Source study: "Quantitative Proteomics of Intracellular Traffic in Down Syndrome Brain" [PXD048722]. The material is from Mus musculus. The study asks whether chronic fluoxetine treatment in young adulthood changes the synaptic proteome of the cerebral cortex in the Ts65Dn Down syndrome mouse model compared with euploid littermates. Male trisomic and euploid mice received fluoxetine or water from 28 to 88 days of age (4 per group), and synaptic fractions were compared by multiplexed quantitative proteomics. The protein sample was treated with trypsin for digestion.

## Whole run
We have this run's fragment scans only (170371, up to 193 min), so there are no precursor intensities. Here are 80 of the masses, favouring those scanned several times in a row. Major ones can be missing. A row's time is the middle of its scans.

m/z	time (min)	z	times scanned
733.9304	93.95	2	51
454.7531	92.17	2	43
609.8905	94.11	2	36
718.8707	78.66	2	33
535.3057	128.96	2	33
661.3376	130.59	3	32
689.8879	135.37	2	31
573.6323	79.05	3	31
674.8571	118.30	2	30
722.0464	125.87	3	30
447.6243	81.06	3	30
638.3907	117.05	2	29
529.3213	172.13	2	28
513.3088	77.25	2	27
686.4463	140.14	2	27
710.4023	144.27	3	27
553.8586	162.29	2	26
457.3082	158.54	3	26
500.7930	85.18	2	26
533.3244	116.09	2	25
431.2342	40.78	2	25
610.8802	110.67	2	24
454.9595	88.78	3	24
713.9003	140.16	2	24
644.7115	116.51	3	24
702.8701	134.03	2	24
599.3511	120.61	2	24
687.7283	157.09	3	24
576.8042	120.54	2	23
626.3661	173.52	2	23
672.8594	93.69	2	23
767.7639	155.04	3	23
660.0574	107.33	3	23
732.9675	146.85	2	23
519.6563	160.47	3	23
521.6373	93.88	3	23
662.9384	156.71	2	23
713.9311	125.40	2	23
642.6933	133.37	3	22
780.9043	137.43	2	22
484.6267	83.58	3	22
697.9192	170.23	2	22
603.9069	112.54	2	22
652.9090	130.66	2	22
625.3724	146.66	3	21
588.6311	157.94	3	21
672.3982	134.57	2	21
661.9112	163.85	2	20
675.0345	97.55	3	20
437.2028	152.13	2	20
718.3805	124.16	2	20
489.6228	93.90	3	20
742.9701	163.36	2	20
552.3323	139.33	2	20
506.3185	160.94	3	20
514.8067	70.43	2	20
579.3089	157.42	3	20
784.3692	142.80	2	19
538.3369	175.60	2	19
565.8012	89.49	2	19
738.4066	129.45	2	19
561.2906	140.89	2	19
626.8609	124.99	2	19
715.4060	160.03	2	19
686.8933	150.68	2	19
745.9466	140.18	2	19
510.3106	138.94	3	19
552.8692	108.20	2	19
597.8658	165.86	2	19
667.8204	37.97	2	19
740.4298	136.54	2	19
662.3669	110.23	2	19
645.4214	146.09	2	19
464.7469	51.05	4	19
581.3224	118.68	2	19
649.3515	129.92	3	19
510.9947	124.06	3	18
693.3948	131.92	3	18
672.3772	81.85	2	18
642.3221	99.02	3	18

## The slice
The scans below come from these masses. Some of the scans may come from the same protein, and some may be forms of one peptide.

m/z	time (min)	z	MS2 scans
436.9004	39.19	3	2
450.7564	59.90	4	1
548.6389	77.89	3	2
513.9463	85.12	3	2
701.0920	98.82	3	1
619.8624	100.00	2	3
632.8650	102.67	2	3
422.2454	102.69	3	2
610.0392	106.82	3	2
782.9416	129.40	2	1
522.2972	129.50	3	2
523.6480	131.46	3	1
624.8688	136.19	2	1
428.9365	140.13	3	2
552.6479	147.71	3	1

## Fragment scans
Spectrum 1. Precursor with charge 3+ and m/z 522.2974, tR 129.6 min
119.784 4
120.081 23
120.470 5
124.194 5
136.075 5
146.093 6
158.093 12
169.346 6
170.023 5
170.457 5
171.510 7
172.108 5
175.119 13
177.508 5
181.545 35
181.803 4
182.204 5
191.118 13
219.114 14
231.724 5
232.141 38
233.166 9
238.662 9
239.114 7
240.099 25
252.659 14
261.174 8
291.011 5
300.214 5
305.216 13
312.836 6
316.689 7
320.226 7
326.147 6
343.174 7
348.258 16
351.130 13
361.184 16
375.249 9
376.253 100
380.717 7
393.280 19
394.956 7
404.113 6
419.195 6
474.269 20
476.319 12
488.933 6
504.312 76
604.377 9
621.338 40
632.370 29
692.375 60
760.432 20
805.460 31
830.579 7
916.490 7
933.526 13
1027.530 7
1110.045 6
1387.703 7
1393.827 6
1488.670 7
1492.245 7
First choice: [TMTpro]-AQQQLAFLEGR
Confidence in the match: very strong, 99%
Source protein: Coiled-coil and C2 domain-containing protein 1A (Cc2d1a, Q8K1A6)
Ion assignments: 175.119 -> y1 +R, 232.141 -> y2 +G, 361.184 -> y3 +E, 474.269 -> y4 +L, 621.338 -> y5 +F, 692.375 -> y6 +A, 805.460 -> y7 +L, 933.526 -> y8 +Q, 376.253 -> b1 +[TMTpro]-A, 504.312 -> b2 +Q, 632.370 -> b3 +Q, 760.432 -> b4 +Q, 158.093 -> y1-NH3, 343.174 -> y3-H2O, 916.490 -> y8-NH3, 348.258 -> a1, 476.319 -> a2, 604.377 -> a3, 191.118 -> internal-AF-CO, 219.114 -> internal-AF, 120.081 -> imm(F), 305.216 -> tag ion

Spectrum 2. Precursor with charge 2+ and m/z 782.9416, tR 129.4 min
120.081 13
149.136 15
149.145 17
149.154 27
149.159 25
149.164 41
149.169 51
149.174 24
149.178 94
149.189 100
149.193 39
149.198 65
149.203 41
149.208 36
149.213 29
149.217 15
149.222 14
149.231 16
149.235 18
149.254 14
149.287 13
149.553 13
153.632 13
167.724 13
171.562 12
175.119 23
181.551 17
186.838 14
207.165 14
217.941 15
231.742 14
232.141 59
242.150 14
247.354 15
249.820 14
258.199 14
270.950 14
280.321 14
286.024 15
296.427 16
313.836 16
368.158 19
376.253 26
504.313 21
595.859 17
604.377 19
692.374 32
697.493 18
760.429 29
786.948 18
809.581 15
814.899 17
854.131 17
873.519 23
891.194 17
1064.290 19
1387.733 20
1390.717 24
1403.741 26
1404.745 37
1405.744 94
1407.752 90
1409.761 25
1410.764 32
The same neutral mass as scan 1, at another charge and at about the same time. Recurring here: scan 1's b1, b2, b4, y1, y2 and y6.
First choice: [TMTpro]-AQQQLAFLEGR
Confidence in the match: strong, 90%
Source protein: Coiled-coil and C2 domain-containing protein 1A (Cc2d1a, Q8K1A6)
Ion assignments: 175.119 -> y1 +R, 232.141 -> y2 +G, 692.374 -> y6, 376.253 -> b1 +[TMTpro]-A, 504.313 -> b2 +Q, 760.429 -> b4 +QQ, 873.519 -> b5 +L, 604.377 -> a3, 120.081 -> imm(F)

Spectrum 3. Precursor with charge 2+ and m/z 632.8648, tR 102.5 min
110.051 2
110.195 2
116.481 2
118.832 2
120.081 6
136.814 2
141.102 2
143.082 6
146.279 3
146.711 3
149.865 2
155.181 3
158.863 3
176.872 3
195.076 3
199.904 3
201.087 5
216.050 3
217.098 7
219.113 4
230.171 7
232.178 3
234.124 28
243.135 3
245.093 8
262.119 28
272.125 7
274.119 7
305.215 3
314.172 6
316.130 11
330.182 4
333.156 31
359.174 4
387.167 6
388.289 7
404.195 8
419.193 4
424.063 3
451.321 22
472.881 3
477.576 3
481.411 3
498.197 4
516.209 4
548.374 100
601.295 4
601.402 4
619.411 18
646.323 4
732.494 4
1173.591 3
First choice: NFAAELAPK[TMTpro]
Confidence in the match: very strong, 99%
Source protein: Dehydrogenase/reductase SDR family member 4 (Dhrs4, Q99LB2)
Ion assignments: 451.321 -> y1 +K[TMTpro], 548.374 -> y2 +P, 619.411 -> y3 +A, 732.494 -> y4 +L, 262.119 -> b2 +NF, 333.156 -> b3 +A, 404.195 -> b4 +A, 646.323 -> b6 +EL, 601.402 -> y3-H2O, 245.093 -> b2-NH3, 316.130 -> b3-NH3, 387.167 -> b4-NH3, 516.209 -> b5-NH3, 234.124 -> a2, 143.082 -> internal-AA, 201.087 -> internal-AE, 219.113 -> internal-FA, 243.135 -> internal-EL, 272.125 -> internal-AAE, 314.172 -> internal-AEL, 419.193 -> internal-FAAE, 120.081 -> imm(F), 305.215 -> tag ion

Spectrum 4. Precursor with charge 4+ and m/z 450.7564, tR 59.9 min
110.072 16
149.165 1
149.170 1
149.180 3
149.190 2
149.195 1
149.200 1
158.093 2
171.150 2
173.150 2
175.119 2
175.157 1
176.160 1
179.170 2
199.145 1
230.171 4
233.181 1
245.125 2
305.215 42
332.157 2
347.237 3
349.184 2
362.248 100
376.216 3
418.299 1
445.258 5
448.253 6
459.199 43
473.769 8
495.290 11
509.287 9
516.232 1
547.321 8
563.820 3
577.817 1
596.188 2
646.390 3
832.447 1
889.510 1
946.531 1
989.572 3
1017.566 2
First choice: [TMTpro]-RLAEDGAHVVVSSR
Confidence in the match: very strong, 98%
Source protein: Dehydrogenase/reductase SDR family member 4 (Dhrs4, Q99LB2)
Ion assignments: 175.119 -> y1 +R, 349.184 -> y3 +SS, 448.253 -> y4 +V, 547.321 -> y5 +V, 646.390 -> y6 +V, 889.510 -> b5, 445.258 -> b5++, 946.531 -> b6 +G, 473.769 -> b6++, 1017.566 -> b7 +A, 509.287 -> b7++, 577.817 -> b8++ +H, 158.093 -> y1-NH3, 245.125 -> y2-NH3, 332.157 -> y3-NH3, 989.572 -> a7, 110.072 -> imm(H), 305.215 -> tag ion

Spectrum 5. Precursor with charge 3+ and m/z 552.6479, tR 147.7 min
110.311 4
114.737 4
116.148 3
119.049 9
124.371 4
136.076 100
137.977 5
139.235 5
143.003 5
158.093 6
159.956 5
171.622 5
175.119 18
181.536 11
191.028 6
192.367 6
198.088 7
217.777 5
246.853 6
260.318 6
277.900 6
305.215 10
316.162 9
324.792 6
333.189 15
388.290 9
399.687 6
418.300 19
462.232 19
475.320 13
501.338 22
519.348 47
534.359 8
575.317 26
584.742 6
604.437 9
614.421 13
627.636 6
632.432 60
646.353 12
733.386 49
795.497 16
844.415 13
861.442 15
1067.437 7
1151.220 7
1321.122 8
First choice: [TMTpro]-LTLYQSALESAR
Confidence in the match: very strong, 99%
Source protein: Coiled-coil and C2 domain-containing protein 1A (Cc2d1a, Q8K1A6)
Ion assignments: 175.119 -> y1 +R, 333.189 -> y3 +SA, 462.232 -> y4 +E, 575.317 -> y5 +L, 646.353 -> y6 +A, 733.386 -> y7 +S, 861.442 -> y8 +Q, 418.300 -> b1 +[TMTpro]-L, 519.348 -> b2 +T, 632.432 -> b3 +L, 795.497 -> b4 +Y, 158.093 -> y1-NH3, 316.162 -> y3-NH3, 844.415 -> y8-NH3, 501.338 -> b2-H2O, 614.421 -> b3-H2O, 604.437 -> a3, 136.076 -> imm(Y), 305.215 -> tag ion

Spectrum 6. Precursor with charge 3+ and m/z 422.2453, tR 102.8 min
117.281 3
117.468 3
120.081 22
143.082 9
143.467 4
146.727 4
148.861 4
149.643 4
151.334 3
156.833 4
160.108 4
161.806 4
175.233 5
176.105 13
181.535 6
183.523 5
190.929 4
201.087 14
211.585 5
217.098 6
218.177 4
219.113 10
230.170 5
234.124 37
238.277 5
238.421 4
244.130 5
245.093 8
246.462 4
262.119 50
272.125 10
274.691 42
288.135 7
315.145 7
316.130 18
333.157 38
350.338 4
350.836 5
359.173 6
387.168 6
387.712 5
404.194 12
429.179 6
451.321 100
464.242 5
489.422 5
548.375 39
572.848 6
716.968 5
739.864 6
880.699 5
The same neutral mass as scan 3, at another charge and at about the same time. The peaks in common include scan 3's b2, b3, b4, y1 and y2.
First choice: NFAAELAPK[TMTpro]
Confidence in the match: very strong, 98%
Source protein: Dehydrogenase/reductase SDR family member 4 (Dhrs4, Q99LB2)
Ion assignments: 451.321 -> y1 +K[TMTpro], 548.375 -> y2 +P, 274.691 -> y2++, 262.119 -> b2 +NF, 333.157 -> b3 +A, 404.194 -> b4 +A, 245.093 -> b2-NH3, 315.145 -> b3-H2O, 316.130 -> b3-NH3, 387.168 -> b4-NH3, 234.124 -> a2, 143.082 -> internal-AA, 201.087 -> internal-AE, 219.113 -> internal-FA, 272.125 -> internal-AAE, 120.081 -> imm(F)

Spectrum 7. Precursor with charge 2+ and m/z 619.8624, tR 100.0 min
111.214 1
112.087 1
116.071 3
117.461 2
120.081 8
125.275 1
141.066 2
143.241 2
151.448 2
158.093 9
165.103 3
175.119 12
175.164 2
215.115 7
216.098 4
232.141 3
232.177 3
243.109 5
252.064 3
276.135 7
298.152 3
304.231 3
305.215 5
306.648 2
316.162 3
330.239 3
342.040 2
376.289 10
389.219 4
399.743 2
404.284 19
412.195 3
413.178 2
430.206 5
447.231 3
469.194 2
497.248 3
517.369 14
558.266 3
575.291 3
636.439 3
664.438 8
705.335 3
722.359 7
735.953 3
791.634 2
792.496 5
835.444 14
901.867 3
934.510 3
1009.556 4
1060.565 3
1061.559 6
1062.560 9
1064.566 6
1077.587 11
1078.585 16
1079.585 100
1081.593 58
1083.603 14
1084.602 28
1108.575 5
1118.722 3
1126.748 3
First choice: [TMTpro]-VLFQNTGR
Confidence in the match: very strong, 99%
Source protein: Centrosomal protein of 170 kDa protein B (Cep170b, Q80U49)
Ion assignments: 175.119 -> y1 +R, 232.141 -> y2 +G, 447.231 -> y4 +NT, 575.291 -> y5 +Q, 722.359 -> y6 +F, 835.444 -> y7 +L, 404.284 -> b1 +[TMTpro]-V, 517.369 -> b2 +L, 664.438 -> b3 +F, 792.496 -> b4 +Q, 158.093 -> y1-NH3, 215.115 -> y2-NH3, 316.162 -> y3-NH3, 430.206 -> y4-NH3, 558.266 -> y5-NH3, 705.335 -> y6-NH3, 376.289 -> a1, 636.439 -> a3, 389.219 -> internal-LFQ, 112.087 -> imm(R-NH3), 120.081 -> imm(F), 305.215 -> tag ion

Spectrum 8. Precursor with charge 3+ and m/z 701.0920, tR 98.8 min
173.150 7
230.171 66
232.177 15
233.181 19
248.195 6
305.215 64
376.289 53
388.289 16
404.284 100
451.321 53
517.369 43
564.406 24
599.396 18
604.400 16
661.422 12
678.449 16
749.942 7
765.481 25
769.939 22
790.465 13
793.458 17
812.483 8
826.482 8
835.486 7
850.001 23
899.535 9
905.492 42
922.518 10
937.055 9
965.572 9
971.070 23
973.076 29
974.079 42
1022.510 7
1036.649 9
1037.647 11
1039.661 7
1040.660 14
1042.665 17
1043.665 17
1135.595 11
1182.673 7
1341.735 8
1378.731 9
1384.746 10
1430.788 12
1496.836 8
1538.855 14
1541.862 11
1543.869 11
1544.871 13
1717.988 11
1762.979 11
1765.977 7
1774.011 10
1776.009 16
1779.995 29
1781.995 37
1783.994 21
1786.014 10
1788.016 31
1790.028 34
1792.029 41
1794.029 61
First choice: [TMTpro]-VLSINVTATAMMIK[TMTpro] as its M+1 isotope
Confidence in the match: very weak, 35%
Competing matches: something else [moderate, 65%]
Source protein: Dehydrogenase/reductase SDR family member 4 (Dhrs4, Q99LB2), if the peptide is right
Ion assignments: 451.321 -> y1 +K[TMTpro], 564.406 -> y2 +I, 826.482 -> y4 +MM, 404.284 -> b1 +[TMTpro]-V, 517.369 -> b2 +L, 604.400 -> b3 +S, 376.289 -> a1, 305.215 -> tag ion

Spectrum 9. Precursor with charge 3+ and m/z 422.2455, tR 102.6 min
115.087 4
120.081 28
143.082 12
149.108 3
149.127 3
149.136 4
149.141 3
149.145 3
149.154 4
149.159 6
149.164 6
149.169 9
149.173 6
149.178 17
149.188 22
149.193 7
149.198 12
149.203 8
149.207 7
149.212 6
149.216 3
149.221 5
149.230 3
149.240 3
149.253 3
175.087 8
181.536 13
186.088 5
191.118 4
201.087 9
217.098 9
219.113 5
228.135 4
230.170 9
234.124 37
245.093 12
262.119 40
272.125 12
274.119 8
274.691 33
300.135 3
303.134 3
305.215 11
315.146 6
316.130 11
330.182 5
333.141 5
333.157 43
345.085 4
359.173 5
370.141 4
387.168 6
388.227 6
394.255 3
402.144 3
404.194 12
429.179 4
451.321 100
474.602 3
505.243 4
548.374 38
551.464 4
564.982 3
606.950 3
Same neutral mass as scan 3, in a different charge state and at about the same time. Shared peaks include that scan's b2, b3, b4, y1 and y2.
First choice: NFAAELAPK[TMTpro]
Confidence in the match: very strong, 98%
Source protein: Dehydrogenase/reductase SDR family member 4 (Dhrs4, Q99LB2)
Ion assignments: 451.321 -> y1 +K[TMTpro], 548.374 -> y2 +P, 274.691 -> y2++, 262.119 -> b2 +NF, 333.157 -> b3 +A, 404.194 -> b4 +A, 245.093 -> b2-NH3, 315.146 -> b3-H2O, 316.130 -> b3-NH3, 387.168 -> b4-NH3, 234.124 -> a2, 115.087 -> internal-AA-CO, 143.082 -> internal-AA, 191.118 -> internal-FA-CO, 201.087 -> internal-AE, 219.113 -> internal-FA, 272.125 -> internal-AAE, 120.081 -> imm(F), 305.215 -> tag ion

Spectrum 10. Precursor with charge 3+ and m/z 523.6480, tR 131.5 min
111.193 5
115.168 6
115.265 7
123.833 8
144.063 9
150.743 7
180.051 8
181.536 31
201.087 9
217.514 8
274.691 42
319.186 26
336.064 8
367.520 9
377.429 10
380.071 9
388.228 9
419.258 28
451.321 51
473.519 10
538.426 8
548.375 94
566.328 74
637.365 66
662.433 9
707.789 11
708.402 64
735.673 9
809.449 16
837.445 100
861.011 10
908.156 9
Against scan 3, this peptide measures about 304.21 Da heavier. Recurring here: scan 3's y1 and y2. Shifted by that mass: that scan's b2 to 566.328, b3 to 637.365, b4 to 708.402.
First choice: [TMTpro]-NFAAELAPK[TMTpro]
Confidence in the match: very strong, 99%
Source protein: Dehydrogenase/reductase SDR family member 4 (Dhrs4, Q99LB2)
Ion assignments: 451.321 -> y1 +K[TMTpro], 548.375 -> y2 +P, 274.691 -> y2++, 419.258 -> b1 +[TMTpro]-N, 566.328 -> b2 +F, 637.365 -> b3 +A, 708.402 -> b4 +A, 837.445 -> b5 +E, 809.449 -> a5, 201.087 -> internal-AE

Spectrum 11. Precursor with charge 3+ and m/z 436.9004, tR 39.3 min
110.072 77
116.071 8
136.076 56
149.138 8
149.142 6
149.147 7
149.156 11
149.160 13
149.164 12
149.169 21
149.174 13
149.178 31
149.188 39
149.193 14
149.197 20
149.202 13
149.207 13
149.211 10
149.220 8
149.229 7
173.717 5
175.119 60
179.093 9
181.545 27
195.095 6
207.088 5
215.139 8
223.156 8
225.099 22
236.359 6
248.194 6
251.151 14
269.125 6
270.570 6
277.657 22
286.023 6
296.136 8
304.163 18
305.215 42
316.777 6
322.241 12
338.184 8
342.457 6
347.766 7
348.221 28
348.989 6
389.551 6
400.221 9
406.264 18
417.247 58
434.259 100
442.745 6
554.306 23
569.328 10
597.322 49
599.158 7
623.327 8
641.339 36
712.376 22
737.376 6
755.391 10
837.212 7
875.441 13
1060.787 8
First choice: [TMTpro]-EYASHLER
Confidence in the match: very strong, 99%
Source protein: Coiled-coil and C2 domain-containing protein 1A (Cc2d1a, Q8K1A6)
Ion assignments: 175.119 -> y1 +R, 304.163 -> y2 +E, 417.247 -> y3 +L, 554.306 -> y4 +H, 277.657 -> y4++, 641.339 -> y5 +S, 712.376 -> y6 +A, 875.441 -> y7 +Y, 434.259 -> b1 +[TMTpro]-E, 597.322 -> b2 +Y, 755.391 -> b4 +AS, 400.221 -> y3-NH3, 623.327 -> y5-H2O, 737.376 -> b4-H2O, 406.264 -> a1, 569.328 -> a2, 207.088 -> internal-SH-H2O, 223.156 -> internal-HL-CO, 225.099 -> internal-SH, 251.151 -> internal-HL, 296.136 -> internal-ASH, 338.184 -> internal-SHL, 110.072 -> imm(H), 136.076 -> imm(Y), 305.215 -> tag ion

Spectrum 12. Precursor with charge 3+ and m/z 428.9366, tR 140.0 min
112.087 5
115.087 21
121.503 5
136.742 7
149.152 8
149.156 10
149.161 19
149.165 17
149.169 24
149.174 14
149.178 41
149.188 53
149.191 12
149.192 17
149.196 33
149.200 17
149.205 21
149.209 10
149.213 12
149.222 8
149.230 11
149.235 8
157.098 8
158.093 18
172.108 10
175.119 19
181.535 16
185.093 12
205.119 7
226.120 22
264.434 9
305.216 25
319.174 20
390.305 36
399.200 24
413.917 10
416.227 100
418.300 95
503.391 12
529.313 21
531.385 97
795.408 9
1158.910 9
First choice: [TMTpro]-LLPQLPSGR
Confidence in the match: very strong, 99%
Source protein: Centrosomal protein of 170 kDa protein B (Cep170b, Q80U49)
Ion assignments: 175.119 -> y1 +R, 319.174 -> y3 +SG, 416.227 -> y4 +P, 529.313 -> y5 +L, 418.300 -> b1 +[TMTpro]-L, 531.385 -> b2 +L, 158.093 -> y1-NH3, 399.200 -> y4-NH3, 390.305 -> a1, 503.391 -> a2, 157.098 -> internal-PS-CO, 185.093 -> internal-PS, 226.120 -> internal-PQ, 112.087 -> imm(R-NH3), 305.216 -> tag ion

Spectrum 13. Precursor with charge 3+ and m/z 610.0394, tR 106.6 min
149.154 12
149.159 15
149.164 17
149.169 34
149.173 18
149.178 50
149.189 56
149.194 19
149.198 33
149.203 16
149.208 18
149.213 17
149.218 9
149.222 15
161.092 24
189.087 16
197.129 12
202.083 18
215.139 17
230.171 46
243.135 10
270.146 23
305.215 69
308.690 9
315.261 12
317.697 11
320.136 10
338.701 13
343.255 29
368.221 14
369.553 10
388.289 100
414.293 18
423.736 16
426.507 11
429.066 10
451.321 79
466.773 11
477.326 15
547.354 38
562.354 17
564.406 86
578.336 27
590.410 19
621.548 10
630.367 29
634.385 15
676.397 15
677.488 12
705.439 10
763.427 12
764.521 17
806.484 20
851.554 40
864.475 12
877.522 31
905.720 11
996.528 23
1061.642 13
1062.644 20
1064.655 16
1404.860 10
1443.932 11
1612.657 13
First choice: TSNK[TMTpro]EISSILK[TMTpro]
Confidence in the match: very strong, 99%
Source protein: Centrosomal protein of 170 kDa protein B (Cep170b, Q80U49)
Ion assignments: 451.321 -> y1 +K[TMTpro], 564.406 -> y2 +L, 677.488 -> y3 +I, 764.521 -> y4 +S, 851.554 -> y5 +S, 189.087 -> b2 +TS, 368.221 -> b4++ +NK[TMTpro], 864.475 -> b5 +E, 423.736 -> b5-H2O++, 161.092 -> a2, 634.385 -> internal-SNK[TMTpro], 676.397 -> internal-NK[TMTpro]E, 763.427 -> internal-SNK[TMTpro]E, 305.215 -> tag ion

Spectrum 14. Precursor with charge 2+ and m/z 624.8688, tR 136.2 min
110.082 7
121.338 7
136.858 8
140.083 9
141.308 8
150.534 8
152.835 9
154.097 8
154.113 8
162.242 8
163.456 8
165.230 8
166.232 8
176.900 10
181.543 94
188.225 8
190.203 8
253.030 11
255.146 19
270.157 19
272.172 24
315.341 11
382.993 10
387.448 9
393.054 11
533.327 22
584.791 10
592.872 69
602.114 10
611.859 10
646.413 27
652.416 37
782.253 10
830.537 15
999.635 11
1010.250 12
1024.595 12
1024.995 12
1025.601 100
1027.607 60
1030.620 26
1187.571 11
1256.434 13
First choice: [TMTpro]-LDILAM[Oxidation]PR
Confidence in the match: strong, 90%
Source protein: Centrosomal protein of 170 kDa protein B (Cep170b, Q80U49)
Ion assignments: 272.172 -> y2 +PR, 533.327 -> b2 +[TMTpro]-LD, 646.413 -> b3 +I, 830.537 -> b5 +LA, 255.146 -> y2-NH3, 652.416 -> y6-CH4SO, 592.872 -> p-CH4SO++

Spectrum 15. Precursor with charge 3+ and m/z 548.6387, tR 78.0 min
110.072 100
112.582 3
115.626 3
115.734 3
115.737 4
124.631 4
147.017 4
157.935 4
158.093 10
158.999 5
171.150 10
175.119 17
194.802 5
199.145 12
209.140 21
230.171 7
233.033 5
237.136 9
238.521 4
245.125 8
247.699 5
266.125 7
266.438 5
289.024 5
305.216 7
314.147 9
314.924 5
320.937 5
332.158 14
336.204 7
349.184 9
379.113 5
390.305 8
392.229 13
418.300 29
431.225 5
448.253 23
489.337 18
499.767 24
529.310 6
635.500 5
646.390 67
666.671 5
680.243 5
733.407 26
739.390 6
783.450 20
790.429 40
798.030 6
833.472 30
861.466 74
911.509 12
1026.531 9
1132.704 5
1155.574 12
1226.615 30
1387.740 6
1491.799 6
Against scan 4, this peptide measures about 156.10 Da lighter. The peaks in common include that scan's y1, y3, y4 and y6. Shifted by that mass, divided by the ion's charge: that scan's b5 to 733.407 (b4 here), b6 to 790.429 (b5 here), b7 to 861.466 (b6 here), b8++ to 499.767 (b7++ here).
First choice: [TMTpro]-LAEDGAHVVVSSR
Confidence in the match: very strong, 99%
Source protein: Dehydrogenase/reductase SDR family member 4 (Dhrs4, Q99LB2)
Ion assignments: 175.119 -> y1 +R, 349.184 -> y3 +SS, 448.253 -> y4 +V, 646.390 -> y6 +VV, 783.450 -> y7 +H, 392.229 -> y7++, 911.509 -> y9 +GA, 1026.531 -> y10 +D, 1155.574 -> y11 +E, 1226.615 -> y12 +A, 418.300 -> b1 +[TMTpro]-L, 489.337 -> b2 +A, 733.407 -> b4 +ED, 790.429 -> b5 +G, 861.466 -> b6 +A, 499.767 -> b7++ +H, 158.093 -> y1-NH3, 245.125 -> y2-NH3, 332.158 -> y3-NH3, 431.225 -> y4-NH3, 529.310 -> y5-H2O, 390.305 -> a1, 833.472 -> a6, 171.150 -> internal-VV-CO, 199.145 -> internal-VV, 209.140 -> internal-HV-CO, 237.136 -> internal-HV, 266.125 -> internal-GAH, 336.204 -> internal-HVV, 110.072 -> imm(H), 305.216 -> tag ion

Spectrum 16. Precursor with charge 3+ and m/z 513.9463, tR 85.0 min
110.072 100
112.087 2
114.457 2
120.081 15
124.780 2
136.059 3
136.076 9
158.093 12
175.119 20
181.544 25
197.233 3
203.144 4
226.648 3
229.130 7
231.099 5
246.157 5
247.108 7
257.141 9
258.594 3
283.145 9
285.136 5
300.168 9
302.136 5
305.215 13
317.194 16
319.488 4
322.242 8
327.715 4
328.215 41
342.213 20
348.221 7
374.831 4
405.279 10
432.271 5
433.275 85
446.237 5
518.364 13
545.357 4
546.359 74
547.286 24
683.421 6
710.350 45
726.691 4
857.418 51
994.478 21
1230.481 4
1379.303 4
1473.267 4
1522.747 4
First choice: [TMTpro]-QLHFYTEAAR
Confidence in the match: very strong, 99%
Source protein: Coiled-coil and C2 domain-containing protein 1A (Cc2d1a, Q8K1A6)
Ion assignments: 175.119 -> y1 +R, 246.157 -> y2 +A, 317.194 -> y3 +A, 446.237 -> y4 +E, 547.286 -> y5 +T, 710.350 -> y6 +Y, 857.418 -> y7 +F, 994.478 -> y8 +H, 433.275 -> b1 +[TMTpro]-Q, 546.359 -> b2 +L, 683.421 -> b3 +H, 342.213 -> b3++, 158.093 -> y1-NH3, 229.130 -> y2-NH3, 300.168 -> y3-NH3, 405.279 -> a1, 518.364 -> a2, 231.099 -> internal-TE, 257.141 -> internal-HF-CO, 285.136 -> internal-HF, 302.136 -> internal-TEA, 110.072 -> imm(H), 112.087 -> imm(R-NH3), 120.081 -> imm(F), 136.076 -> imm(Y), 305.215 -> tag ion

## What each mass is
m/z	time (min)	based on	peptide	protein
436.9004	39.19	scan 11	[TMTpro]-EYASHLER	Cc2d1a
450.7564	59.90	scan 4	[TMTpro]-RLAEDGAHVVVSSR	Dhrs4
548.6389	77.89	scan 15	[TMTpro]-LAEDGAHVVVSSR	Dhrs4
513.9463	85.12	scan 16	[TMTpro]-QLHFYTEAAR	Cc2d1a
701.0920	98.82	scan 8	[TMTpro]-VLSINVTATAMMIK[TMTpro] as its M+1 isotope (only a guess)	Dhrs4, if the peptide is right
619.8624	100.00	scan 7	[TMTpro]-VLFQNTGR	Cep170b
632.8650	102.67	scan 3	NFAAELAPK[TMTpro]	Dhrs4
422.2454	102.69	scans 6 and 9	NFAAELAPK[TMTpro]	Dhrs4
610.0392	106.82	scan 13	TSNK[TMTpro]EISSILK[TMTpro]	Cep170b
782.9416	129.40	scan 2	[TMTpro]-AQQQLAFLEGR	Cc2d1a
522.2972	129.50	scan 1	[TMTpro]-AQQQLAFLEGR	Cc2d1a
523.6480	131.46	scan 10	[TMTpro]-NFAAELAPK[TMTpro]	Dhrs4
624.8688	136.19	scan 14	[TMTpro]-LDILAM[Oxidation]PR	Cep170b
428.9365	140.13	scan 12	[TMTpro]-LLPQLPSGR	Cep170b
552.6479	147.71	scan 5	[TMTpro]-LTLYQSALESAR	Cc2d1a

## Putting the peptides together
- Scans 1, 2, 5, 11 and 16: 4 peptides of Coiled-coil and C2 domain-containing protein 1A (Cc2d1a, Q8K1A6). These scans cover residues 143-154, 483-493 and 896-913 of its 943 residues.
- Scans 3, 4, 6, 9, 10 and 15: 3 peptides of Dehydrogenase/reductase SDR family member 4 (Dhrs4, Q99LB2). These scans cover residues 52-65 and 196-204 of its 279 residues. Scan 8 may belong here too.
- Scans 7, 12, 13 and 14: 4 peptides of Centrosomal protein of 170 kDa protein B (Cep170b, Q80U49). These scans cover residues 698-706, 1154-1161, 1445-1452 and 1472-1482 of its 1574 residues.